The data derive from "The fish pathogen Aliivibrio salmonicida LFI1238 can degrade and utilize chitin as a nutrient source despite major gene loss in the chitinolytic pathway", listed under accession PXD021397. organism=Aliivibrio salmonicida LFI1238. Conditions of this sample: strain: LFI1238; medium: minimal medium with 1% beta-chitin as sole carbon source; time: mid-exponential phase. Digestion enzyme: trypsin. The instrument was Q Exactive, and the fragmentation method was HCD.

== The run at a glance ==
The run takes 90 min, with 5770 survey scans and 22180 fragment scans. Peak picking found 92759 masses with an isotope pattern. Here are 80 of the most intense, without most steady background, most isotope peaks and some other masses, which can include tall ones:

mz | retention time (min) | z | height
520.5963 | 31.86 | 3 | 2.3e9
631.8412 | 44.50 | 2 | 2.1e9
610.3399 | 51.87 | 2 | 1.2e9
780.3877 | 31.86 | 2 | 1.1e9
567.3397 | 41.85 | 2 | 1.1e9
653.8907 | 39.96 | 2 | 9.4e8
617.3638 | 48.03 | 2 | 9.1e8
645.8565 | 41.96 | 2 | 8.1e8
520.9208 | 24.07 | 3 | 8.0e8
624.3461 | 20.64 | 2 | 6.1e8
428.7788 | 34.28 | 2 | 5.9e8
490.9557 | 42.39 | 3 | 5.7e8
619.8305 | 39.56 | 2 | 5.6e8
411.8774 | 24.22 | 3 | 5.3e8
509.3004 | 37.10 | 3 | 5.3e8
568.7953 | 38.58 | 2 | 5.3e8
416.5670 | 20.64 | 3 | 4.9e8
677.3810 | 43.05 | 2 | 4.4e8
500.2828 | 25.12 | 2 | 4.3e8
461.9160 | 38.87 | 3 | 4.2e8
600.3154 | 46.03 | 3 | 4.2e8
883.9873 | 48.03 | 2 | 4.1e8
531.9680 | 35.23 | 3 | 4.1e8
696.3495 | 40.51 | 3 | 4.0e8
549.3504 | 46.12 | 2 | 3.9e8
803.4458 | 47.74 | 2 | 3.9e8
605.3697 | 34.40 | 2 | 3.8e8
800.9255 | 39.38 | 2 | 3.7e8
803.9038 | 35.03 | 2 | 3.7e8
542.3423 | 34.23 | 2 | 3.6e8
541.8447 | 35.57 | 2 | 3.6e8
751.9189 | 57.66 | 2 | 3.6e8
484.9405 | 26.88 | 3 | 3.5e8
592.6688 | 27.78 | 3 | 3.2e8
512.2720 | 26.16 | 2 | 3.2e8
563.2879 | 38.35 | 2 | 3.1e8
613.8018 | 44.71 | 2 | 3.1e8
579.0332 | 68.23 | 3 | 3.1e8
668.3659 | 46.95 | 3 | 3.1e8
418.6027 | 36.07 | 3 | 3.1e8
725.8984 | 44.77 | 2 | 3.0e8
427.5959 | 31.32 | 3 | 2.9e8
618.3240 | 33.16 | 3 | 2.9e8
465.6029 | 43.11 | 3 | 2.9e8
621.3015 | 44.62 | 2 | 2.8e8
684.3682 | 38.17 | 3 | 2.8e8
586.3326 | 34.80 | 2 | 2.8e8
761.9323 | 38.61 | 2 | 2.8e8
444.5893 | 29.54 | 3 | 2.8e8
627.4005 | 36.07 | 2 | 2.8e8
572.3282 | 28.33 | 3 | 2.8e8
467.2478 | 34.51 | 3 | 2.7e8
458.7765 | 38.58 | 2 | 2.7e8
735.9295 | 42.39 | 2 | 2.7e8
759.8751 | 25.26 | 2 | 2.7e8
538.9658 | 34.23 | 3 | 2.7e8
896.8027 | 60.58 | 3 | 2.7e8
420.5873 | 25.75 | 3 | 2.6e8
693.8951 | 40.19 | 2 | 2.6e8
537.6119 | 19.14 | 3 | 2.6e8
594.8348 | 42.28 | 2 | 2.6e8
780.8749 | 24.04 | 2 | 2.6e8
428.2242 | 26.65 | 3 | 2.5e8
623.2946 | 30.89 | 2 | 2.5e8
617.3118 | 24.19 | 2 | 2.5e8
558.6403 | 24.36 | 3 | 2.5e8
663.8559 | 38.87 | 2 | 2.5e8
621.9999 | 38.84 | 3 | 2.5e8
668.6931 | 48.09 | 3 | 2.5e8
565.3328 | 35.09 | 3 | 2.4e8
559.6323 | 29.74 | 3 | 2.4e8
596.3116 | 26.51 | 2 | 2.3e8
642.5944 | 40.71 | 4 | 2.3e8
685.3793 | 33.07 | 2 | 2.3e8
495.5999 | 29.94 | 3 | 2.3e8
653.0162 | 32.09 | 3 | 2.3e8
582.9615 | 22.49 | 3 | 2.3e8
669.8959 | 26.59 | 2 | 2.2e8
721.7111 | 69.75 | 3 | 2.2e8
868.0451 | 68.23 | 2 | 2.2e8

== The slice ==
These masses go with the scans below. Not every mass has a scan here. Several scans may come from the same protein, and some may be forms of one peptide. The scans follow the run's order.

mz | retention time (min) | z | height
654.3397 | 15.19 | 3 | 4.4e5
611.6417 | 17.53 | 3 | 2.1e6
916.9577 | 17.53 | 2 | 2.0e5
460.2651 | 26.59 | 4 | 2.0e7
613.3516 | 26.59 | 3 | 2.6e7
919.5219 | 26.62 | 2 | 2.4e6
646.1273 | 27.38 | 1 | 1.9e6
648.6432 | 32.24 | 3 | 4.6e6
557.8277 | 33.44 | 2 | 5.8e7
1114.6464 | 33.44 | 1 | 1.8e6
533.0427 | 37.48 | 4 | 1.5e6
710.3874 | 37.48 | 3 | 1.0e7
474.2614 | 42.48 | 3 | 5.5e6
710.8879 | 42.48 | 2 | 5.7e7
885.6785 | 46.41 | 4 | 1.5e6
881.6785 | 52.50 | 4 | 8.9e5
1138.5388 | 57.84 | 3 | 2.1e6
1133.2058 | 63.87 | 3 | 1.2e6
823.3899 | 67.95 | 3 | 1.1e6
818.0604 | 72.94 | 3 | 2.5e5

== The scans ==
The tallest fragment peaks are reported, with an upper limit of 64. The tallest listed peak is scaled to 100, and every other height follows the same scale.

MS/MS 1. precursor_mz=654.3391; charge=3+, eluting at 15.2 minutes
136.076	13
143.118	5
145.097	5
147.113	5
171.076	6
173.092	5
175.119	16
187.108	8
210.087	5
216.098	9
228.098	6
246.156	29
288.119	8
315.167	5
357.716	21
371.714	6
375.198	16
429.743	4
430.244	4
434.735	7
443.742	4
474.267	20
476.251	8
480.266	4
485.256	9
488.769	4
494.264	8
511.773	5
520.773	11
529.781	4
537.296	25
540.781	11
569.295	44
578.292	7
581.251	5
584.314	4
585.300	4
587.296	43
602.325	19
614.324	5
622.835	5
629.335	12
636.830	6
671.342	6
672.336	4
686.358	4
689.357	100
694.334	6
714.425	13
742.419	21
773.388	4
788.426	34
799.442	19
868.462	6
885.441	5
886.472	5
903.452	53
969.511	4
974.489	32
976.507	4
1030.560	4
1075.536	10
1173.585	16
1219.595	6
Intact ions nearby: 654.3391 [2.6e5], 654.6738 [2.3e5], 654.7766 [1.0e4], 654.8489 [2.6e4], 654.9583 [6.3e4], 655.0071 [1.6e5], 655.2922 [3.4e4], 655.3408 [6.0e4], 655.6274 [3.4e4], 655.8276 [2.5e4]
Assignment: KRAESGIGSTADVSQVEAR (99%)
Peak annotations:
136.076	13	n/a
143.118	5	n/a
145.097	5	internal-TA-CO
147.113	5	n/a
171.076	6	n/a
173.092	5	internal-TA
175.119	16	y1
187.108	8	internal-VS
210.087	5	n/a
216.098	9	internal-SQ
228.098	6	n/a
246.156	29	y2
288.119	8	internal-AES
315.167	5	internal-VSQ
357.716	21	n/a
371.714	6	b7^2
375.198	16	y3
429.743	4	n/a
430.244	4	n/a
434.735	7	b9-H2O^2
443.742	4	b9^2
474.267	20	y4
476.251	8	n/a
480.266	4	n/a
485.256	9	b10-H2O^2
488.769	4	n/a
494.264	8	b10^2
511.773	5	n/a
520.773	11	b11-H2O^2
529.781	4	b11^2
537.296	25	n/a
540.781	11	n/a
569.295	44	n/a
578.292	7	b12-H2O^2
581.251	5	n/a
584.314	4	y5-H2O
585.300	4	y5-NH3
587.296	43	b12^2
602.325	19	y5
614.324	5	n/a
622.835	5	n/a
629.335	12	b6
636.830	6	b13^2
671.342	6	y6-H2O
672.336	4	y6-NH3
686.358	4	n/a
689.357	100	y6
694.334	6	n/a
714.425	13	a7
742.419	21	b7
773.388	4	n/a
788.426	34	y7
799.442	19	b8
868.462	6	b9-H2O
885.441	5	y8-H2O
886.472	5	b9
903.452	53	y8
969.511	4	b10-H2O
974.489	32	y9
976.507	4	n/a
1030.560	4	n/a
1075.536	10	y10
1173.585	16	b12
1219.595	6	y12

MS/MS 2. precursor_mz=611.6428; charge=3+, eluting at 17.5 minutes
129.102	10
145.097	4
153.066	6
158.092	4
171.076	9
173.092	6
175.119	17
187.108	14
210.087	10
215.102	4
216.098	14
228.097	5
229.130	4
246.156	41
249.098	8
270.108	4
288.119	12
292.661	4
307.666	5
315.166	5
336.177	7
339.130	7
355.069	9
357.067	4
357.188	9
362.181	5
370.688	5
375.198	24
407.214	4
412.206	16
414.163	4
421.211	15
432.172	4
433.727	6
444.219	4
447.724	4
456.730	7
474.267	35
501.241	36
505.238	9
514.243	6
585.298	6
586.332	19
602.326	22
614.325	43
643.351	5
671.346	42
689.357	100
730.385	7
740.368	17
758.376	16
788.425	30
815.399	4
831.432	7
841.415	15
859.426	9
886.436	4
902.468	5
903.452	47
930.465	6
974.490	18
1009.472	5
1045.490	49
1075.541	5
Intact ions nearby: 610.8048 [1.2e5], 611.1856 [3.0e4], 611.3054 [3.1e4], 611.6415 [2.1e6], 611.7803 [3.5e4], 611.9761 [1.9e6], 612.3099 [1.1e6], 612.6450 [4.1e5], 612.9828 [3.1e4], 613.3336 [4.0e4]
Compared with scan 1, the neutral mass is about 128.09 Da lighter. Shared peaks include that scan's y3, y4, y5, y6, y7, y8, y9 and y10. Moved by the same mass, divided by the ion's charge: scan 1's b6 to 501.24 (b5 here), b7 to 614.33 (b6 here), b7^2 to 307.67 (b6^2 here), b8 to 671.35 (b7 here), b9 to 758.38 (b8 here).
Assignment: RAESGIGSTADVSQVEAR (99%)
Peak annotations:
129.102	10	n/a
145.097	4	internal-TA-CO
153.066	6	n/a
158.092	4	y1-NH3
171.076	9	n/a
173.092	6	internal-TA
175.119	17	y1
187.108	14	internal-VS
210.087	10	n/a
215.102	4	internal-DV
216.098	14	internal-SQ
228.097	5	n/a
229.130	4	y2-NH3
246.156	41	y2
249.098	8	n/a
270.108	4	internal-AES-H2O
288.119	12	internal-AES
292.661	4	y5-H2O^2
307.666	5	b6^2
315.166	5	internal-VSQ
336.177	7	b7^2
339.130	7	n/a
355.069	9	n/a
357.067	4	n/a
357.188	9	b3
362.181	5	n/a
370.688	5	b8-H2O^2
375.198	24	y3
407.214	4	n/a
412.206	16	n/a
414.163	4	n/a
421.211	15	b9-H2O^2
432.172	4	n/a
433.727	6	n/a
444.219	4	b4
447.724	4	n/a
456.730	7	b10-H2O^2
474.267	35	y4
501.241	36	b5
505.238	9	n/a
514.243	6	b11-H2O^2
585.298	6	y5-NH3
586.332	19	a6
602.326	22	y5
614.325	43	b6
643.351	5	a7
671.346	42	b7
689.357	100	y6
730.385	7	a8
740.368	17	b8-H2O
758.376	16	b8
788.425	30	y7
815.399	4	n/a
831.432	7	a9
841.415	15	b9-H2O
859.426	9	b9
886.436	4	n/a
902.468	5	a10
903.452	47	y8
930.465	6	b10
974.490	18	y9
1009.472	5	n/a
1045.490	49	b11
1075.541	5	y10

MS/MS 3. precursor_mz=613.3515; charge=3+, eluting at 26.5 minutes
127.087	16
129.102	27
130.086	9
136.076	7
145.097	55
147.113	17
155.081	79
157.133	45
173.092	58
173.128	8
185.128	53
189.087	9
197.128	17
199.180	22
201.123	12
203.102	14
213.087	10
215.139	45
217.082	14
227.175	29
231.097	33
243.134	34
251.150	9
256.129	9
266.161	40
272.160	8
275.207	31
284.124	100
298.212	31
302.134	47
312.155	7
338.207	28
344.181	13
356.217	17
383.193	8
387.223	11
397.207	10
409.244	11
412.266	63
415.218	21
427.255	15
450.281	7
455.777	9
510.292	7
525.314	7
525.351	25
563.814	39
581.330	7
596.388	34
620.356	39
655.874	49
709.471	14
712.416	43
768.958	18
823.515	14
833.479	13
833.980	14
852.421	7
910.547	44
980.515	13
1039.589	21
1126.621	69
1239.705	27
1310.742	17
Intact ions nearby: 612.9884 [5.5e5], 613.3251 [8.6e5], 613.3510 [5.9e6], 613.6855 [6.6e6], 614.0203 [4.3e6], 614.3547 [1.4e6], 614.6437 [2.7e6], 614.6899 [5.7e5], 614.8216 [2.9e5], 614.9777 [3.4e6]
Assignment: ATEILALSESNLAIHKK (99%)
Peak annotations:
127.087	16	n/a
129.102	27	y1-H2O
130.086	9	y1-NH3
136.076	7	n/a
145.097	55	a2
147.113	17	y1
155.081	79	b2-H2O
157.133	45	internal-LA-CO
173.092	58	b2
173.128	8	internal-LS-CO
185.128	53	internal-LA
189.087	9	internal-SE-CO
197.128	17	n/a
199.180	22	internal-IL-CO
201.123	12	internal-LS
203.102	14	internal-TE-CO
213.087	10	internal-TE-H2O
215.139	45	internal-EI-CO
217.082	14	internal-SE
227.175	29	internal-IL
231.097	33	internal-TE
243.134	34	internal-EI
251.150	9	internal-IH
256.129	9	n/a
266.161	40	internal-HK
272.160	8	internal-ALS
275.207	31	y2
284.124	100	b3-H2O
298.212	31	internal-ILA
302.134	47	b3
312.155	7	n/a
338.207	28	internal-EIL-H2O
344.181	13	internal-TEI
356.217	17	internal-EIL
383.193	8	n/a
387.223	11	a4
397.207	10	b4-H2O
409.244	11	n/a
412.266	63	y3
415.218	21	b4
427.255	15	internal-EILA
450.281	7	internal-AIHK
455.777	9	y8^2
510.292	7	b5-H2O
525.314	7	n/a
525.351	25	y4
563.814	39	y10^2
581.330	7	b6-H2O
596.388	34	y5
620.356	39	y11^2
655.874	49	y12^2
709.471	14	y6
712.416	43	n/a
768.958	18	y14^2
823.515	14	y7
833.479	13	y15^2
833.980	14	y15^2+i
852.421	7	n/a
910.547	44	y8
980.515	13	n/a
1039.589	21	y9
1126.621	69	y10
1239.705	27	y11
1310.742	17	y12

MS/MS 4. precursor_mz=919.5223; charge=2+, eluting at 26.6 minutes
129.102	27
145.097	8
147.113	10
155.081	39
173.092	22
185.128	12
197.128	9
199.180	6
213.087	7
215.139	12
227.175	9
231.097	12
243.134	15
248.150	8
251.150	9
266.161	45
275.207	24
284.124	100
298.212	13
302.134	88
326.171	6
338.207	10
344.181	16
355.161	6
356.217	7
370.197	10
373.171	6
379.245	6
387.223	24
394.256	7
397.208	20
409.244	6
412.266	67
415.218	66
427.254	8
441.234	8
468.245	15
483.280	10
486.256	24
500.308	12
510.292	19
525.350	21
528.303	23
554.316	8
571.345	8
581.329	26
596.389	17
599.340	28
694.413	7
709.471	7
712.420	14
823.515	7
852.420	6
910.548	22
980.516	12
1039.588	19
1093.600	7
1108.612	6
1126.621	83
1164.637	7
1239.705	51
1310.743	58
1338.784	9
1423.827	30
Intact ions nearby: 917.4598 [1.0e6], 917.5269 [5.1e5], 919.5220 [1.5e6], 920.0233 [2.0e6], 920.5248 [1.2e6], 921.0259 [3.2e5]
The same neutral mass as scan 3, in a different charge state and at about the same time. Recurring here: scan 3's y5, y6, y7, y8, y9, y10, y11 and y12.
Assignment: ATEILALSESNLAIHKK (99%)
Peak annotations:
129.102	27	y1-H2O
145.097	8	a2
147.113	10	y1
155.081	39	b2-H2O
173.092	22	b2
185.128	12	internal-LA
197.128	9	n/a
199.180	6	internal-IL-CO
213.087	7	internal-TE-H2O
215.139	12	internal-EI-CO
227.175	9	internal-IL
231.097	12	internal-TE
243.134	15	internal-EI
248.150	8	n/a
251.150	9	internal-IH
266.161	45	internal-HK
275.207	24	y2
284.124	100	b3-H2O
298.212	13	internal-ILA
302.134	88	b3
326.171	6	internal-TEI-H2O
338.207	10	internal-EIL-H2O
344.181	16	internal-TEI
355.161	6	n/a
356.217	7	internal-EIL
370.197	10	n/a
373.171	6	n/a
379.245	6	internal-IHK
387.223	24	a4
394.256	7	y3-H2O
397.208	20	b4-H2O
409.244	6	n/a
412.266	67	y3
415.218	66	b4
427.254	8	internal-EILA
441.234	8	n/a
468.245	15	n/a
483.280	10	n/a
486.256	24	n/a
500.308	12	a5
510.292	19	b5-H2O
525.350	21	y4
528.303	23	b5
554.316	8	n/a
571.345	8	a6
581.329	26	b6-H2O
596.389	17	y5
599.340	28	b6
694.413	7	b7-H2O
709.471	7	y6
712.420	14	b7
823.515	7	y7
852.420	6	n/a
910.548	22	y8
980.516	12	n/a
1039.588	19	y9
1093.600	7	n/a
1108.612	6	y10-H2O
1126.621	83	y10
1164.637	7	n/a
1239.705	51	y11
1310.743	58	y12
1338.784	9	n/a
1423.827	30	y13

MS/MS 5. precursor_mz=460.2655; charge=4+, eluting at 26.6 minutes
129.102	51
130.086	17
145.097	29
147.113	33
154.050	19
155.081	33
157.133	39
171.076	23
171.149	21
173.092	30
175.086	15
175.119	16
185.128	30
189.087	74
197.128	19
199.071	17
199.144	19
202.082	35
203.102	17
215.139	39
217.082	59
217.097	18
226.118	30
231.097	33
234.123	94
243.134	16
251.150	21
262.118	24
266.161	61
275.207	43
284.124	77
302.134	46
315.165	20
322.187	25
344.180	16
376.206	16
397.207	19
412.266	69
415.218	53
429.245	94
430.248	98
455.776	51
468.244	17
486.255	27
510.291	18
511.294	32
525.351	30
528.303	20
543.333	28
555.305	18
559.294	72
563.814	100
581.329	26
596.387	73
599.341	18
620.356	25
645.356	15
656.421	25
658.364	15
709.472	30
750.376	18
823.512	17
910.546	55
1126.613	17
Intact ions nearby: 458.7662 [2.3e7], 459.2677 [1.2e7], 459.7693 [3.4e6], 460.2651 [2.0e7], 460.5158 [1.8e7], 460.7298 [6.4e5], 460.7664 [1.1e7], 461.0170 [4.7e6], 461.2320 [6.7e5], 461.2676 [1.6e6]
The same neutral mass as scan 3, in a different charge state and at about the same time. Shared peaks include that scan's y5, y6, y7, y8, y8^2, y10, y10^2 and y11^2.
Assignment: ATEILALSESNLAIHKK (99%)
Peak annotations:
129.102	51	y1-H2O
130.086	17	y1-NH3
145.097	29	a2
147.113	33	y1
154.050	19	n/a
155.081	33	b2-H2O
157.133	39	internal-LA-CO
171.076	23	n/a
171.149	21	n/a
173.092	30	b2
175.086	15	n/a
175.119	16	n/a
185.128	30	internal-LA
189.087	74	internal-SE-CO
197.128	19	n/a
199.071	17	internal-SE-H2O
199.144	19	n/a
202.082	35	internal-SN
203.102	17	internal-TE-CO
215.139	39	internal-EI-CO
217.082	59	internal-SE
217.097	18	n/a
226.118	30	n/a
231.097	33	internal-TE
234.123	94	n/a
243.134	16	internal-EI
251.150	21	internal-IH
262.118	24	n/a
266.161	61	internal-HK
275.207	43	y2
284.124	77	b3-H2O
302.134	46	b3
315.165	20	internal-SNL
322.187	25	internal-AIH
344.180	16	internal-TEI
376.206	16	n/a
397.207	19	b4-H2O
412.266	69	y3
415.218	53	b4
429.245	94	n/a
430.248	98	n/a
455.776	51	y8^2
468.244	17	n/a
486.255	27	n/a
510.291	18	b5-H2O
511.294	32	y9-H2O^2
525.351	30	y4
528.303	20	b5
543.333	28	n/a
555.305	18	y10-NH3^2
559.294	72	n/a
563.814	100	y10^2
581.329	26	b6-H2O
596.387	73	y5
599.341	18	b6
620.356	25	y11^2
645.356	15	n/a
656.421	25	n/a
658.364	15	n/a
709.472	30	y6
750.376	18	n/a
823.512	17	y7
910.546	55	y8
1126.613	17	y10

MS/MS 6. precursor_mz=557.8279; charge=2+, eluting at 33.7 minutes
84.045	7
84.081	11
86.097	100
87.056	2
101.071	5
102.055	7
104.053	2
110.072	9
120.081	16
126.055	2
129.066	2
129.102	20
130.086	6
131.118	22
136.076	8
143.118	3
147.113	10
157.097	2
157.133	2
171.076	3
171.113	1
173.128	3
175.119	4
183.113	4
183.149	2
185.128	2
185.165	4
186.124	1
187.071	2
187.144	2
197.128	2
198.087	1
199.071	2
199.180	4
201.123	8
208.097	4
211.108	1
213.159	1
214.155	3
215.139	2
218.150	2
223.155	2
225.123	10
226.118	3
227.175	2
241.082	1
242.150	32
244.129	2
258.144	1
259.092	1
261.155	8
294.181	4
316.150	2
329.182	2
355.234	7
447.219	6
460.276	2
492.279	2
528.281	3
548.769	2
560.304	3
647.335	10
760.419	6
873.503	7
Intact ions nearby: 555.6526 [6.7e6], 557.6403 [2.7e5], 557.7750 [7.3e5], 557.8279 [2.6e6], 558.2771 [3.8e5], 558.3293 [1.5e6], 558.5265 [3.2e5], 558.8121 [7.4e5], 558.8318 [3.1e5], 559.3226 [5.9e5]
Assignment: LQLISLGENK (99%)
Peak annotations:
84.045	7	imm(E-H2O)
84.081	11	imm(K-NH3)
86.097	100	imm(L/I)
87.056	2	imm(N)
101.071	5	imm(Q)
102.055	7	imm(E)
104.053	2	n/a
110.072	9	n/a
120.081	16	n/a
126.055	2	n/a
129.066	2	n/a
129.102	20	y1-H2O
130.086	6	y1-NH3
131.118	22	n/a
136.076	8	n/a
143.118	3	internal-LG-CO
147.113	10	y1
157.097	2	n/a
157.133	2	n/a
171.076	3	n/a
171.113	1	internal-LG
173.128	3	internal-IS-CO
175.119	4	n/a
183.113	4	internal-IS-H2O
183.149	2	n/a
185.128	2	n/a
185.165	4	n/a
186.124	1	n/a
187.071	2	internal-GE
187.144	2	n/a
197.128	2	n/a
198.087	1	n/a
199.071	2	n/a
199.180	4	internal-LI-CO
201.123	8	internal-IS
208.097	4	n/a
211.108	1	n/a
213.159	1	n/a
214.155	3	a2
215.139	2	n/a
218.150	2	n/a
223.155	2	n/a
225.123	10	b2-NH3
226.118	3	n/a
227.175	2	internal-LI
241.082	1	n/a
242.150	32	b2
244.129	2	y2-NH3
258.144	1	internal-SLG
259.092	1	n/a
261.155	8	y2
294.181	4	n/a
316.150	2	n/a
329.182	2	n/a
355.234	7	b3
447.219	6	y4
460.276	2	n/a
492.279	2	y9-H2O^2
528.281	3	n/a
548.769	2	n/a
560.304	3	y5
647.335	10	y6
760.419	6	y7
873.503	7	y8

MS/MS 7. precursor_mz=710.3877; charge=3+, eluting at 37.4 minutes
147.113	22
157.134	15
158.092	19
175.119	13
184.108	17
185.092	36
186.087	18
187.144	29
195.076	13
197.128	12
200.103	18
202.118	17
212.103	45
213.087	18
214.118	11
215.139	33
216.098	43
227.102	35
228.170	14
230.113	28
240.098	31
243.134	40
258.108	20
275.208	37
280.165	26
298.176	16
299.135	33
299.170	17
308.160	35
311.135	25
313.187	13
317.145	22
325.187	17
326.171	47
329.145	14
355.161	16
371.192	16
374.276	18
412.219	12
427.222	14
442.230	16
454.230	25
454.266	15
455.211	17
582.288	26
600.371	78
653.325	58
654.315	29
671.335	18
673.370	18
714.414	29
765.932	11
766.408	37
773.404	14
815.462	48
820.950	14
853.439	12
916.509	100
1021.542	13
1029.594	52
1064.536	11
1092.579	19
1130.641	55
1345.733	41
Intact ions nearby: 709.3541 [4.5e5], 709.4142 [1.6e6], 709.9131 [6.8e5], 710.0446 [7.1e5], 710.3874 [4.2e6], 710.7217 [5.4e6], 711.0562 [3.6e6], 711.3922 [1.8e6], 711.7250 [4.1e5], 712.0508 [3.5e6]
Assignment: QTLEQAISQTLTTNPEVKK (99%)
Peak annotations:
147.113	22	y1
157.134	15	n/a
158.092	19	n/a
175.119	13	n/a
184.108	17	n/a
185.092	36	n/a
186.087	18	n/a
187.144	29	internal-TL-CO
195.076	13	n/a
197.128	12	internal-TL-H2O
200.103	18	internal-QA
202.118	17	a2
212.103	45	b2-H2O
213.087	18	b2-NH3
214.118	11	n/a
215.139	33	internal-TL
216.098	43	internal-SQ
227.102	35	internal-PE
228.170	14	internal-VK
230.113	28	b2
240.098	31	internal-EQ-H2O
243.134	40	internal-LE
258.108	20	internal-EQ
275.208	37	y2
280.165	26	n/a
298.176	16	n/a
299.135	33	internal-SQT-H2O
299.170	17	n/a
308.160	35	n/a
311.135	25	internal-EQA-H2O
313.187	13	internal-QAI
317.145	22	internal-SQT
325.187	17	b3-H2O
326.171	47	b3-NH3
329.145	14	internal-EQA
355.161	16	n/a
371.192	16	internal-LEQ
374.276	18	y3
412.219	12	n/a
427.222	14	n/a
442.230	16	internal-LEQA
454.230	25	b4-H2O
454.266	15	internal-PEVK
455.211	17	b4-NH3
582.288	26	b5-H2O
600.371	78	y5
653.325	58	b6-H2O
654.315	29	b6-NH3
671.335	18	b6
673.370	18	y12^2
714.414	29	y6
765.932	11	n/a
766.408	37	b7-H2O
773.404	14	n/a
815.462	48	y7
820.950	14	y15-NH3^2
853.439	12	b8-H2O
916.509	100	y8
1021.542	13	n/a
1029.594	52	y9
1064.536	11	n/a
1092.579	19	n/a
1130.641	55	y10
1345.733	41	y12

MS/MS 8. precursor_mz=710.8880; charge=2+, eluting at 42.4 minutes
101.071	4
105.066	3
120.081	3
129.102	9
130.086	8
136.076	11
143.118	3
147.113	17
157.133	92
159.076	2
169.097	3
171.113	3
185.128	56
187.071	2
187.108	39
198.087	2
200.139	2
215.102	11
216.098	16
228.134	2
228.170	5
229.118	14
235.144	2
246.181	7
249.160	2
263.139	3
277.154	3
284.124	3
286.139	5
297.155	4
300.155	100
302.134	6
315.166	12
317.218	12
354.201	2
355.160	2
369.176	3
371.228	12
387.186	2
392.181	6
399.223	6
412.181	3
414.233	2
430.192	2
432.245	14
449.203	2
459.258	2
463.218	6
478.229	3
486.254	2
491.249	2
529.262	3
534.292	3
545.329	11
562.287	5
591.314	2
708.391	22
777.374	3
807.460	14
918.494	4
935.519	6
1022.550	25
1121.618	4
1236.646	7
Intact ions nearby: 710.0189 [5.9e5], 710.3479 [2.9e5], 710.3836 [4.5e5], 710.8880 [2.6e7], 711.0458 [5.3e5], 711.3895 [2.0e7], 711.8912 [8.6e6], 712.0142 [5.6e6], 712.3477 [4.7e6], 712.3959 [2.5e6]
Assignment: ALDVSQVYLDAVK (99%)
Peak annotations:
101.071	4	imm(Q)
105.066	3	n/a
120.081	3	n/a
129.102	9	y1-H2O
130.086	8	y1-NH3
136.076	11	imm(Y)
143.118	3	internal-AV-CO
147.113	17	y1
157.133	92	a2
159.076	2	internal-DA-CO
169.097	3	internal-VS-H2O
171.113	3	internal-AV
185.128	56	b2
187.071	2	internal-DA
187.108	39	internal-VS
198.087	2	internal-SQ-H2O
200.139	2	internal-QV-CO
215.102	11	internal-DV
216.098	16	internal-SQ
228.134	2	internal-QV
228.170	5	y2-H2O
229.118	14	internal-LD
235.144	2	internal-VY-CO
246.181	7	y2
249.160	2	internal-YL-CO
263.139	3	internal-VY
277.154	3	internal-YL
284.124	3	internal-DVS-H2O
286.139	5	internal-DAV
297.155	4	internal-VSQ-H2O
300.155	100	b3
302.134	6	internal-DVS
315.166	12	internal-VSQ
317.218	12	y3
354.201	2	n/a
355.160	2	n/a
369.176	3	n/a
371.228	12	a4
387.186	2	n/a
392.181	6	internal-YLD
399.223	6	b4
412.181	3	n/a
414.233	2	y4-H2O
430.192	2	internal-DVSQ
432.245	14	y4
449.203	2	n/a
459.258	2	y8-H2O^2
463.218	6	internal-YLDA
478.229	3	internal-SQVY
486.254	2	b5
491.249	2	internal-VYLD
529.262	3	n/a
534.292	3	n/a
545.329	11	y5
562.287	5	n/a
591.314	2	n/a
708.391	22	y6
777.374	3	n/a
807.460	14	y7
918.494	4	y8-NH3
935.519	6	y8
1022.550	25	y9
1121.618	4	y10
1236.646	7	y11

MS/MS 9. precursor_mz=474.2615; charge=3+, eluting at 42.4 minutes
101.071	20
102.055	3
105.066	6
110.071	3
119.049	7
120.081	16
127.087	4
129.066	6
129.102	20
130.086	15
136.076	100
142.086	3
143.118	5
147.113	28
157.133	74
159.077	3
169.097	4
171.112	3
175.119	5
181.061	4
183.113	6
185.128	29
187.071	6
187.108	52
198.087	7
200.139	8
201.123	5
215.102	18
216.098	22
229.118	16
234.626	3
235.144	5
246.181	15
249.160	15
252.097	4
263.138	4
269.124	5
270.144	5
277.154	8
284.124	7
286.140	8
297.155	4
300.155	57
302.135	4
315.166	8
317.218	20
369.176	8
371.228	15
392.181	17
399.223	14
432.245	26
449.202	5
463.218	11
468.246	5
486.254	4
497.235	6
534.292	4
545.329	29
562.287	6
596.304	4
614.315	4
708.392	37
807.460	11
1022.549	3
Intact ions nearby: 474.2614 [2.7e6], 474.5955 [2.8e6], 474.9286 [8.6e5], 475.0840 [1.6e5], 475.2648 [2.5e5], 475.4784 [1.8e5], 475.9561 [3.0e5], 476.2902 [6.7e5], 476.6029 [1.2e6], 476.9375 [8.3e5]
Same neutral mass as scan 8, in a different charge state and at about the same time. The peaks in common include that scan's y1, y2, y3, y4, y5, y6, y7 and y9.
Assignment: ALDVSQVYLDAVK (99%)
Peak annotations:
101.071	20	imm(Q)
102.055	3	n/a
105.066	6	n/a
110.071	3	n/a
119.049	7	n/a
120.081	16	n/a
127.087	4	n/a
129.066	6	n/a
129.102	20	y1-H2O
130.086	15	y1-NH3
136.076	100	imm(Y)
142.086	3	n/a
143.118	5	internal-AV-CO
147.113	28	y1
157.133	74	a2
159.077	3	internal-DA-CO
169.097	4	internal-VS-H2O
171.112	3	internal-AV
175.119	5	n/a
181.061	4	n/a
183.113	6	n/a
185.128	29	b2
187.071	6	internal-DA
187.108	52	internal-VS
198.087	7	internal-SQ-H2O
200.139	8	n/a
201.123	5	internal-LD-CO
215.102	18	internal-DV
216.098	22	internal-SQ
229.118	16	internal-LD
234.626	3	n/a
235.144	5	internal-VY-CO
246.181	15	y2
249.160	15	internal-YL-CO
252.097	4	n/a
263.138	4	internal-VY
269.124	5	n/a
270.144	5	n/a
277.154	8	internal-YL
284.124	7	internal-DVS-H2O
286.140	8	internal-DAV
297.155	4	internal-VSQ-H2O
300.155	57	b3
302.135	4	internal-DVS
315.166	8	internal-VSQ
317.218	20	y3
369.176	8	n/a
371.228	15	a4
392.181	17	internal-YLD
399.223	14	b4
432.245	26	y4
449.202	5	n/a
463.218	11	internal-YLDA
468.246	5	b5-H2O
486.254	4	b5
497.235	6	n/a
534.292	4	n/a
545.329	29	y5
562.287	6	n/a
596.304	4	b6-H2O
614.315	4	b6
708.392	37	y6
807.460	11	y7
1022.549	3	y9

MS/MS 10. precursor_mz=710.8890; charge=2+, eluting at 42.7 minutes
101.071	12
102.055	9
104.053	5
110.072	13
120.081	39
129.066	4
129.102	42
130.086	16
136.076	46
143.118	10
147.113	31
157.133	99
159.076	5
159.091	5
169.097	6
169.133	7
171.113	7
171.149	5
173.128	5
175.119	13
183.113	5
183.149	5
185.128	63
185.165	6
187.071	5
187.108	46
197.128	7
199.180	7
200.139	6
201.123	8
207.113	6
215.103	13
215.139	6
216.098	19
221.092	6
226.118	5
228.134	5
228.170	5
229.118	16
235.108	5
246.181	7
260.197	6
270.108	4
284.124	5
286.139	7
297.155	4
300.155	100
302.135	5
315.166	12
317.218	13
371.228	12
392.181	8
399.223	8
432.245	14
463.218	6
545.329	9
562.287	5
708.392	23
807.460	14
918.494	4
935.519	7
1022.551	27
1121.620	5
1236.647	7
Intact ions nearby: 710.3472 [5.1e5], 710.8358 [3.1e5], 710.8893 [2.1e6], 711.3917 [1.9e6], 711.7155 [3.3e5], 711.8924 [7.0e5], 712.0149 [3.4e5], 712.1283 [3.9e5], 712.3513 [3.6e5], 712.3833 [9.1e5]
The same neutral mass as scan 9, at another charge and at about the same time. Recurring here: that scan's y1, y2, y3, y4, y5, y6, y7 and y9.
Assignment: ALDVSQVYLDAVK (99%)
Peak annotations:
101.071	12	imm(Q)
102.055	9	n/a
104.053	5	n/a
110.072	13	n/a
120.081	39	n/a
129.066	4	n/a
129.102	42	y1-H2O
130.086	16	y1-NH3
136.076	46	imm(Y)
143.118	10	internal-AV-CO
147.113	31	y1
157.133	99	a2
159.076	5	internal-DA-CO
159.091	5	n/a
169.097	6	internal-VS-H2O
169.133	7	n/a
171.113	7	internal-AV
171.149	5	n/a
173.128	5	n/a
175.119	13	n/a
183.113	5	n/a
183.149	5	n/a
185.128	63	b2
185.165	6	n/a
187.071	5	internal-DA
187.108	46	internal-VS
197.128	7	n/a
199.180	7	n/a
200.139	6	internal-QV-CO
201.123	8	internal-LD-CO
207.113	6	n/a
215.103	13	internal-DV
215.139	6	n/a
216.098	19	internal-SQ
221.092	6	n/a
226.118	5	n/a
228.134	5	internal-QV
228.170	5	y2-H2O
229.118	16	internal-LD
235.108	5	n/a
246.181	7	y2
260.197	6	n/a
270.108	4	n/a
284.124	5	internal-DVS-H2O
286.139	7	internal-DAV
297.155	4	internal-VSQ-H2O
300.155	100	b3
302.135	5	internal-DVS
315.166	12	internal-VSQ
317.218	13	y3
371.228	12	a4
392.181	8	internal-YLD
399.223	8	b4
432.245	14	y4
463.218	6	internal-YLDA
545.329	9	y5
562.287	5	n/a
708.392	23	y6
807.460	14	y7
918.494	4	y8-NH3
935.519	7	y8
1022.551	27	y9
1121.620	5	y10
1236.647	7	y11

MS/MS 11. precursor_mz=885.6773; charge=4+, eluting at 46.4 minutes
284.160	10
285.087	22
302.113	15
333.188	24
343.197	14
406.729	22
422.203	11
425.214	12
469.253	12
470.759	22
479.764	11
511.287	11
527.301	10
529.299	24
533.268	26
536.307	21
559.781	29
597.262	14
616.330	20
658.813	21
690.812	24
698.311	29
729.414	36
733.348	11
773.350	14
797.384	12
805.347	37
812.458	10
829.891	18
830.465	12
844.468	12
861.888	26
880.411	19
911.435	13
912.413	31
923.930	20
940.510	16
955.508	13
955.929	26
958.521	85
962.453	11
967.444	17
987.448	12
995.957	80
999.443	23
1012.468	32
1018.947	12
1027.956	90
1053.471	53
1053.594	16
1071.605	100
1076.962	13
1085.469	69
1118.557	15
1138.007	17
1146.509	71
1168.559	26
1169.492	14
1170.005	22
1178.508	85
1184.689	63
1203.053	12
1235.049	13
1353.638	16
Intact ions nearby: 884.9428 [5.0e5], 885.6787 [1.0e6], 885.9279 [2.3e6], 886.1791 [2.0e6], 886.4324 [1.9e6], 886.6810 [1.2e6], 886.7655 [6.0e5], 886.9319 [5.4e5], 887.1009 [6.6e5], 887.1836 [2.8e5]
Assignment: KDATLSLTQLIWDGSSTINDM(+15.99)DRTQAEAESAR (99%)
Peak annotations:
284.160	10	n/a
285.087	22	n/a
302.113	15	internal-WD
333.188	24	y3
343.197	14	internal-LTQ
406.729	22	b8-H2O^2
422.203	11	y8-H2O^2
425.214	12	n/a
469.253	12	n/a
470.759	22	b9-H2O^2
479.764	11	b9^2
511.287	11	b5-H2O
527.301	10	b10-H2O^2
529.299	24	b5
533.268	26	y5
536.307	21	b10^2
559.781	29	y10^2
597.262	14	n/a
616.330	20	b6
658.813	21	y12-CH4SO^2
690.812	24	y12^2
698.311	29	n/a
729.414	36	b7
733.348	11	y7
773.350	14	y14-CH4SO^2
797.384	12	n/a
805.347	37	y14^2
812.458	10	b8-H2O
829.891	18	y15-CH4SO^2
830.465	12	b8
844.468	12	n/a
861.888	26	y15^2
880.411	19	y16-CH4SO^2
911.435	13	n/a
912.413	31	y16^2
923.930	20	y17-CH4SO^2
940.510	16	b9-H2O
955.508	13	n/a
955.929	26	y17^2
958.521	85	b9
962.453	11	y9
967.444	17	y18-CH4SO^2
987.448	12	n/a
995.957	80	y19-CH4SO^2
999.443	23	y18^2
1012.468	32	n/a
1018.947	12	y19-H2O^2
1027.956	90	y19^2
1053.471	53	y20-CH4SO^2
1053.594	16	b10-H2O
1071.605	100	b10
1076.962	13	y20-NH3^2
1085.469	69	y20^2
1118.557	15	y10
1138.007	17	n/a
1146.509	71	y21-CH4SO^2
1168.559	26	n/a
1169.492	14	n/a
1170.005	22	y21-NH3^2
1178.508	85	y21^2
1184.689	63	b11
1203.053	12	b22-NH3^2
1235.049	13	y22^2
1353.638	16	n/a

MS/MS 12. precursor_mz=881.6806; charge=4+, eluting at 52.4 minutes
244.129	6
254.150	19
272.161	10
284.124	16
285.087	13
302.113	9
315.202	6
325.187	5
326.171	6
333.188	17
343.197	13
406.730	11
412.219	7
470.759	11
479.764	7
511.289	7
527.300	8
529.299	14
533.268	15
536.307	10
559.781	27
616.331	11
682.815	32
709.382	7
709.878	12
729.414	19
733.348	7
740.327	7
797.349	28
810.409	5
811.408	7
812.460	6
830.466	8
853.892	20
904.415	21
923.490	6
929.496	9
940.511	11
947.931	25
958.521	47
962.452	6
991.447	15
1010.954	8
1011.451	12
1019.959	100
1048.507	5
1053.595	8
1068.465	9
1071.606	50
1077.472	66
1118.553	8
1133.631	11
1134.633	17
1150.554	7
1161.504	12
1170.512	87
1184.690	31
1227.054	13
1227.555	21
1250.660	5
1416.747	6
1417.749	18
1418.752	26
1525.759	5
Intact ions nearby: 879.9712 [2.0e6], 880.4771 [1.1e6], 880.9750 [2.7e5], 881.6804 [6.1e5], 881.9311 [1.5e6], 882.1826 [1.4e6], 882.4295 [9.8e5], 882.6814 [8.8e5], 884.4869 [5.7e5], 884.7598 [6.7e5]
Relative to scan 11, this peptide measures about 15.99 Da lighter. Shared peaks include that scan's b10^2, b11, y3, y5, y7, y9, y10 and y10^2. Moved by the same mass, divided by the ion's charge: that scan's y12^2 to 682.82, y14^2 to 797.35, y15^2 to 853.89, y16^2 to 904.42, y17^2 to 947.93.
Assignment: KDATLSLTQLIWDGSSTINDMDRTQAEAESAR (99%)
Peak annotations:
244.129	6	b2
254.150	19	n/a
272.161	10	n/a
284.124	16	n/a
285.087	13	n/a
302.113	9	internal-WD
315.202	6	n/a
325.187	5	internal-LTQ-H2O
326.171	6	n/a
333.188	17	y3
343.197	13	internal-LTQ
406.730	11	b8-H2O^2
412.219	7	n/a
470.759	11	b9-H2O^2
479.764	7	b9^2
511.289	7	b5-H2O
527.300	8	b10-H2O^2
529.299	14	b5
533.268	15	y5
536.307	10	b10^2
559.781	27	y10^2
616.331	11	b6
682.815	32	y12^2
709.382	7	n/a
709.878	12	n/a
729.414	19	b7
733.348	7	y7
740.327	7	y13^2
797.349	28	y14^2
810.409	5	n/a
811.408	7	n/a
812.460	6	n/a
830.466	8	b8
853.892	20	y15^2
904.415	21	y16^2
923.490	6	n/a
929.496	9	n/a
940.511	11	b9-H2O
947.931	25	y17^2
958.521	47	b9
962.452	6	y9
991.447	15	y18^2
1010.954	8	y19-H2O^2
1011.451	12	y19-NH3^2
1019.959	100	y19^2
1048.507	5	n/a
1053.595	8	b10-H2O
1068.465	9	y20-H2O^2
1071.606	50	b10
1077.472	66	y20^2
1118.553	8	y10
1133.631	11	n/a
1134.633	17	n/a
1150.554	7	n/a
1161.504	12	y21-H2O^2
1170.512	87	y21^2
1184.690	31	b11
1227.054	13	y22^2
1227.555	21	y22^2+i
1250.660	5	n/a
1416.747	6	n/a
1417.749	18	n/a
1418.752	26	n/a
1525.759	5	n/a

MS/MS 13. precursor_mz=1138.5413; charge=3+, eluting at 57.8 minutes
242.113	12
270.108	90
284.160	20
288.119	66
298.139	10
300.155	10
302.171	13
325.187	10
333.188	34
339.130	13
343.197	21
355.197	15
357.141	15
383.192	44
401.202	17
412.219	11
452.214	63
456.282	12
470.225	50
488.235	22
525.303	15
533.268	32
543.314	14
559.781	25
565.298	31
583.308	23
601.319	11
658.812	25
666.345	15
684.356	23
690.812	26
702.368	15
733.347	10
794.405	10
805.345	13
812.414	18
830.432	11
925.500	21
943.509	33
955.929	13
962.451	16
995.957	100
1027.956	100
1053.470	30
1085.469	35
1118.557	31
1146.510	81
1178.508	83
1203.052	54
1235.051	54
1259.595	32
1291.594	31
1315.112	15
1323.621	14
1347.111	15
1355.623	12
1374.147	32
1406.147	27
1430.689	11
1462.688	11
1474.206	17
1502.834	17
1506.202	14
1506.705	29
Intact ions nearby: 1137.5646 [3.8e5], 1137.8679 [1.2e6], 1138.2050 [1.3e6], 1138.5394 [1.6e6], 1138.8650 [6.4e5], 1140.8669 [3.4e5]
Assignment: DATLSLTQLIWDGSSTINDM(+15.99)DRTQAEAESAR as its M+2 isotope (99%)
Peak annotations:
242.113	12	n/a
270.108	90	b3-H2O
284.160	20	internal-TLS-H2O
288.119	66	b3
298.139	10	n/a
300.155	10	n/a
302.171	13	internal-TLS
325.187	10	internal-LTQ-H2O
333.188	34	y3
339.130	13	n/a
343.197	21	internal-LTQ
355.197	15	n/a
357.141	15	n/a
383.192	44	b4-H2O
401.202	17	b4
412.219	11	n/a
452.214	63	n/a
456.282	12	internal-LTQL
470.225	50	b5-H2O
488.235	22	b5
525.303	15	n/a
533.268	32	y5
543.314	14	n/a
559.781	25	y10^2
565.298	31	n/a
583.308	23	b6-H2O
601.319	11	b6
658.812	25	y12-CH4SO^2
666.345	15	n/a
684.356	23	b7-H2O
690.812	26	y12^2
702.368	15	b7
733.347	10	y7
794.405	10	n/a
805.345	13	y14^2
812.414	18	b8-H2O
830.432	11	b8
925.500	21	b9-H2O
943.509	33	b9
955.929	13	y17^2
962.451	16	y9
995.957	100	y19-CH4SO^2
1027.956	100	y19^2
1053.470	30	y20-CH4SO^2
1085.469	35	y20^2
1118.557	31	y10
1146.510	81	y21-CH4SO^2
1178.508	83	y21^2
1203.052	54	y22-CH4SO^2
1235.051	54	y22^2
1259.595	32	y23-CH4SO^2
1291.594	31	y23^2
1315.112	15	n/a
1323.621	14	y24-CH4SO^2
1347.111	15	y24-NH3^2
1355.623	12	y24^2
1374.147	32	y25-CH4SO^2
1406.147	27	y25^2
1430.689	11	y26-CH4SO^2
1462.688	11	y26^2
1474.206	17	y27-CH4SO^2
1502.834	17	n/a
1506.202	14	y27^2
1506.705	29	y27^2+i

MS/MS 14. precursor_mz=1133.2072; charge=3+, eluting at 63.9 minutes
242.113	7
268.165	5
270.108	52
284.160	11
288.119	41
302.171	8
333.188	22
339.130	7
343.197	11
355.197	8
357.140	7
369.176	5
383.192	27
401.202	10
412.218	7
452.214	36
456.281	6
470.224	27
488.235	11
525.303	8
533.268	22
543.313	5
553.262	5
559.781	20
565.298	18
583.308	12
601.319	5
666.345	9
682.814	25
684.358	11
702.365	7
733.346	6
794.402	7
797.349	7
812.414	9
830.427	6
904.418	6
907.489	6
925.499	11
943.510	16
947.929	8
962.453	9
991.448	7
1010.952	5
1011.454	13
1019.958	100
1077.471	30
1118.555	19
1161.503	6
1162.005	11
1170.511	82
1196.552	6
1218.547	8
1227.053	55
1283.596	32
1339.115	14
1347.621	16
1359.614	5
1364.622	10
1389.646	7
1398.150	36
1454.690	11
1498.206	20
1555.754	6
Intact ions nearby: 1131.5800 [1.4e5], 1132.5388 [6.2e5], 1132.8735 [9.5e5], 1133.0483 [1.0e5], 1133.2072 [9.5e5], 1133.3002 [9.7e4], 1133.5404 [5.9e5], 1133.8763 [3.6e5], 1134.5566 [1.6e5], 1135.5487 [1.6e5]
Assignment: DATLSLTQLIWDGSSTINDMDRTQAEAESAR as its M+2 isotope (99%)
Peak annotations:
242.113	7	n/a
268.165	5	n/a
270.108	52	b3-H2O
284.160	11	internal-TLS-H2O
288.119	41	b3
302.171	8	internal-TLS
333.188	22	y3
339.130	7	n/a
343.197	11	internal-LTQ
355.197	8	n/a
357.140	7	n/a
369.176	5	n/a
383.192	27	b4-H2O
401.202	10	b4
412.218	7	n/a
452.214	36	n/a
456.281	6	internal-LTQL
470.224	27	b5-H2O
488.235	11	b5
525.303	8	n/a
533.268	22	y5
543.313	5	n/a
553.262	5	n/a
559.781	20	y10^2
565.298	18	n/a
583.308	12	b6-H2O
601.319	5	b6
666.345	9	n/a
682.814	25	y12^2
684.358	11	b7-H2O
702.365	7	b7
733.346	6	y7
794.402	7	n/a
797.349	7	y14^2
812.414	9	b8-H2O
830.427	6	b8
904.418	6	y16^2
907.489	6	n/a
925.499	11	b9-H2O
943.510	16	b9
947.929	8	y17^2
962.453	9	y9
991.448	7	y18^2
1010.952	5	y19-H2O^2
1011.454	13	y19-NH3^2
1019.958	100	y19^2
1077.471	30	y20^2
1118.555	19	y10
1161.503	6	y21-H2O^2
1162.005	11	y21-NH3^2
1170.511	82	y21^2
1196.552	6	n/a
1218.547	8	y22-NH3^2
1227.053	55	y22^2
1283.596	32	y23^2
1339.115	14	y24-NH3^2
1347.621	16	y24^2
1359.614	5	n/a
1364.622	10	y12
1389.646	7	y25-NH3^2
1398.150	36	y25^2
1454.690	11	y26^2
1498.206	20	y27^2
1555.754	6	n/a

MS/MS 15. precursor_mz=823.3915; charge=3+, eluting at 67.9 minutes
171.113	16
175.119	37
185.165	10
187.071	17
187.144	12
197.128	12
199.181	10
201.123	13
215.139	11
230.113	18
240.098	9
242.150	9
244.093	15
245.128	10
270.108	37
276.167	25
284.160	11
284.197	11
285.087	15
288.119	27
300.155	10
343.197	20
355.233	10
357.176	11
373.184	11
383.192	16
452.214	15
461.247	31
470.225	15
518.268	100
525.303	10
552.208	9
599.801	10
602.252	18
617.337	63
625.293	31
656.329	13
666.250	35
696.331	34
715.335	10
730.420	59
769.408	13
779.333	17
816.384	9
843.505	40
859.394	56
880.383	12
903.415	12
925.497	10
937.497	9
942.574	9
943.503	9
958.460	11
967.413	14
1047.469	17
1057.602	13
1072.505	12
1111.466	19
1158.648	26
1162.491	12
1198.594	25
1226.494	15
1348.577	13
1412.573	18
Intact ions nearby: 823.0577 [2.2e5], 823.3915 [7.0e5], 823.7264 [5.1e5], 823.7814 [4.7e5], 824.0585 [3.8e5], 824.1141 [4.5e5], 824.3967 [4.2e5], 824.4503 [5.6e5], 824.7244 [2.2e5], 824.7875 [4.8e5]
Assignment: DATLSLTQLIWDGSSTINDM(+15.99)DR (99%)
Peak annotations:
171.113	16	n/a
175.119	37	y1
185.165	10	n/a
187.071	17	b2
187.144	12	n/a
197.128	12	n/a
199.181	10	n/a
201.123	13	n/a
215.139	11	n/a
230.113	18	n/a
240.098	9	n/a
242.150	9	n/a
244.093	15	n/a
245.128	10	n/a
270.108	37	b3-H2O
276.167	25	n/a
284.160	11	n/a
284.197	11	n/a
285.087	15	n/a
288.119	27	b3
300.155	10	n/a
343.197	20	internal-LTQ
355.233	10	internal-QLI
357.176	11	n/a
373.184	11	y3-CH4SO
383.192	16	b4-H2O
452.214	15	n/a
461.247	31	n/a
470.225	15	b5-H2O
518.268	100	n/a
525.303	10	n/a
552.208	9	y4
599.801	10	n/a
602.252	18	y5-CH4SO
617.337	63	n/a
625.293	31	n/a
656.329	13	n/a
666.250	35	y5
696.331	34	n/a
715.335	10	y6-CH4SO
730.420	59	n/a
769.408	13	n/a
779.333	17	y6
816.384	9	y7-CH4SO
843.505	40	n/a
859.394	56	n/a
880.383	12	y7
903.415	12	y8-CH4SO
925.497	10	b9-H2O
937.497	9	n/a
942.574	9	n/a
943.503	9	b9
958.460	11	n/a
967.413	14	y8
1047.469	17	y10-CH4SO
1057.602	13	n/a
1072.505	12	n/a
1111.466	19	y10
1158.648	26	n/a
1162.491	12	y11-CH4SO
1198.594	25	n/a
1226.494	15	y11
1348.577	13	y12-CH4SO
1412.573	18	y12

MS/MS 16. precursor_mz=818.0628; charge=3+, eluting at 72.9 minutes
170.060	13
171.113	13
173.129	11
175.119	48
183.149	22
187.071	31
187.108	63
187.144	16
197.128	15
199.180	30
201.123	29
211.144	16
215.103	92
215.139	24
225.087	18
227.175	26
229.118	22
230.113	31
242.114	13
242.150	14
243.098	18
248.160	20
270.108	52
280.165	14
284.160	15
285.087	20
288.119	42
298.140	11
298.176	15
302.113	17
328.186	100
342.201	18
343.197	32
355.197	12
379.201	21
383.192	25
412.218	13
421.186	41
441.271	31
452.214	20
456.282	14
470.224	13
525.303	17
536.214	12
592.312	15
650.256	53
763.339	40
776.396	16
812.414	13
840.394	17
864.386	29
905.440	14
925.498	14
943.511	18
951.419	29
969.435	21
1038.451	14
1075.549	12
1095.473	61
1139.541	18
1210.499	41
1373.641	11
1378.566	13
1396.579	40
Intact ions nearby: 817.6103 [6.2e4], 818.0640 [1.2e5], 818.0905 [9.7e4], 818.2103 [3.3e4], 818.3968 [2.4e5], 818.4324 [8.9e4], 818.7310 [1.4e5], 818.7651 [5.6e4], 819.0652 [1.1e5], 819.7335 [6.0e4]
Against scan 15, this peptide measures about 15.99 Da lighter. Shared peaks include scan 15's b2, b3, b9 and y1. Moved by the same mass: scan 15's y4 to 536.21, y5 to 650.26, y6 to 763.34, y7 to 864.39, y8 to 951.42.
Assignment: DATLSLTQLIWDGSSTINDMDR (99%)
Peak annotations:
170.060	13	n/a
171.113	13	n/a
173.129	11	n/a
175.119	48	y1
183.149	22	n/a
187.071	31	b2
187.108	63	n/a
187.144	16	n/a
197.128	15	n/a
199.180	30	n/a
201.123	29	n/a
211.144	16	n/a
215.103	92	n/a
215.139	24	n/a
225.087	18	n/a
227.175	26	n/a
229.118	22	n/a
230.113	31	n/a
242.114	13	n/a
242.150	14	n/a
243.098	18	n/a
248.160	20	n/a
270.108	52	b3-H2O
280.165	14	n/a
284.160	15	n/a
285.087	20	n/a
288.119	42	b3
298.140	11	n/a
298.176	15	n/a
302.113	17	n/a
328.186	100	n/a
342.201	18	n/a
343.197	32	internal-LTQ
355.197	12	n/a
379.201	21	n/a
383.192	25	b4-H2O
412.218	13	n/a
421.186	41	y3
441.271	31	n/a
452.214	20	n/a
456.282	14	internal-LTQL
470.224	13	b5-H2O
525.303	17	n/a
536.214	12	y4
592.312	15	n/a
650.256	53	y5
763.339	40	y6
776.396	16	n/a
812.414	13	b8-H2O
840.394	17	n/a
864.386	29	y7
905.440	14	n/a
925.498	14	b9-H2O
943.511	18	b9
951.419	29	y8
969.435	21	n/a
1038.451	14	y9
1075.549	12	n/a
1095.473	61	y10
1139.541	18	n/a
1210.499	41	y11
1373.641	11	n/a
1378.566	13	y12-H2O
1396.579	40	y12
Looks chimeric with: DVLLLDVTPLSFGIETM(+15.99)GGVMTK (3+), giving b2 215.10, y2 248.16, b3 328.19, y3 379.20, b4 441.27, y6 592.31, y8 840.39, y9 969.44, y11 1139.54, y13 1373.64

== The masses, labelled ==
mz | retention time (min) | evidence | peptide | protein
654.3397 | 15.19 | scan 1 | KRAESGIGSTADVSQVEAR | Outer membrane efflux protein (B6EQ11)
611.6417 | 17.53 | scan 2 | RAESGIGSTADVSQVEAR | Outer membrane efflux protein (B6EQ11)
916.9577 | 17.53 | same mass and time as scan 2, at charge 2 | RAESGIGSTADVSQVEAR | Outer membrane efflux protein (B6EQ11)
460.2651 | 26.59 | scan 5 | ATEILALSESNLAIHKK | Outer membrane efflux protein (B6EQ11)
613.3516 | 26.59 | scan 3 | ATEILALSESNLAIHKK | Outer membrane efflux protein (B6EQ11)
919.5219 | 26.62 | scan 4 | ATEILALSESNLAIHKK | Outer membrane efflux protein (B6EQ11)
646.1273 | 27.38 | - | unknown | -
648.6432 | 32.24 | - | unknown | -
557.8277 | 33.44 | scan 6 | LQLISLGENK | Outer membrane efflux protein (B6EQ11)
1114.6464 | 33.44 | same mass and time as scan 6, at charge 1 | LQLISLGENK | Outer membrane efflux protein (B6EQ11)
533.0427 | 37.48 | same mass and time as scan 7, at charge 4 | QTLEQAISQTLTTNPEVKK | Outer membrane efflux protein (B6EQ11)
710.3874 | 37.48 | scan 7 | QTLEQAISQTLTTNPEVKK | Outer membrane efflux protein (B6EQ11)
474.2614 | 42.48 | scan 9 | ALDVSQVYLDAVK | Outer membrane efflux protein (B6EQ11)
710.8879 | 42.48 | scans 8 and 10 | ALDVSQVYLDAVK | Outer membrane efflux protein (B6EQ11)
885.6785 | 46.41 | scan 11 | KDATLSLTQLIWDGSSTINDM(+15.99)DRTQAEAESAR | Outer membrane efflux protein (B6EQ11)
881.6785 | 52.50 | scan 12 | KDATLSLTQLIWDGSSTINDMDRTQAEAESAR | Outer membrane efflux protein (B6EQ11)
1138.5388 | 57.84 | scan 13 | DATLSLTQLIWDGSSTINDM(+15.99)DRTQAEAESAR as its M+2 isotope | Outer membrane efflux protein (B6EQ11)
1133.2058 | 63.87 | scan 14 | DATLSLTQLIWDGSSTINDMDRTQAEAESAR as its M+2 isotope | Outer membrane efflux protein (B6EQ11)
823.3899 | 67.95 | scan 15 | DATLSLTQLIWDGSSTINDM(+15.99)DR | Outer membrane efflux protein (B6EQ11)
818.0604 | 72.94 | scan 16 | DATLSLTQLIWDGSSTINDMDR | Outer membrane efflux protein (B6EQ11)

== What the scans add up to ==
- Scans 1, 2, 3, 4, 5, 6, 7, 8, 9, 10, 11, 12, 13, 14, 15 and 16: 9 peptides of Outer membrane efflux protein (VSAL_II0019, B6EQ11). These scans cover residues 22-40, 89-160 and 167-185 of its 440 residues.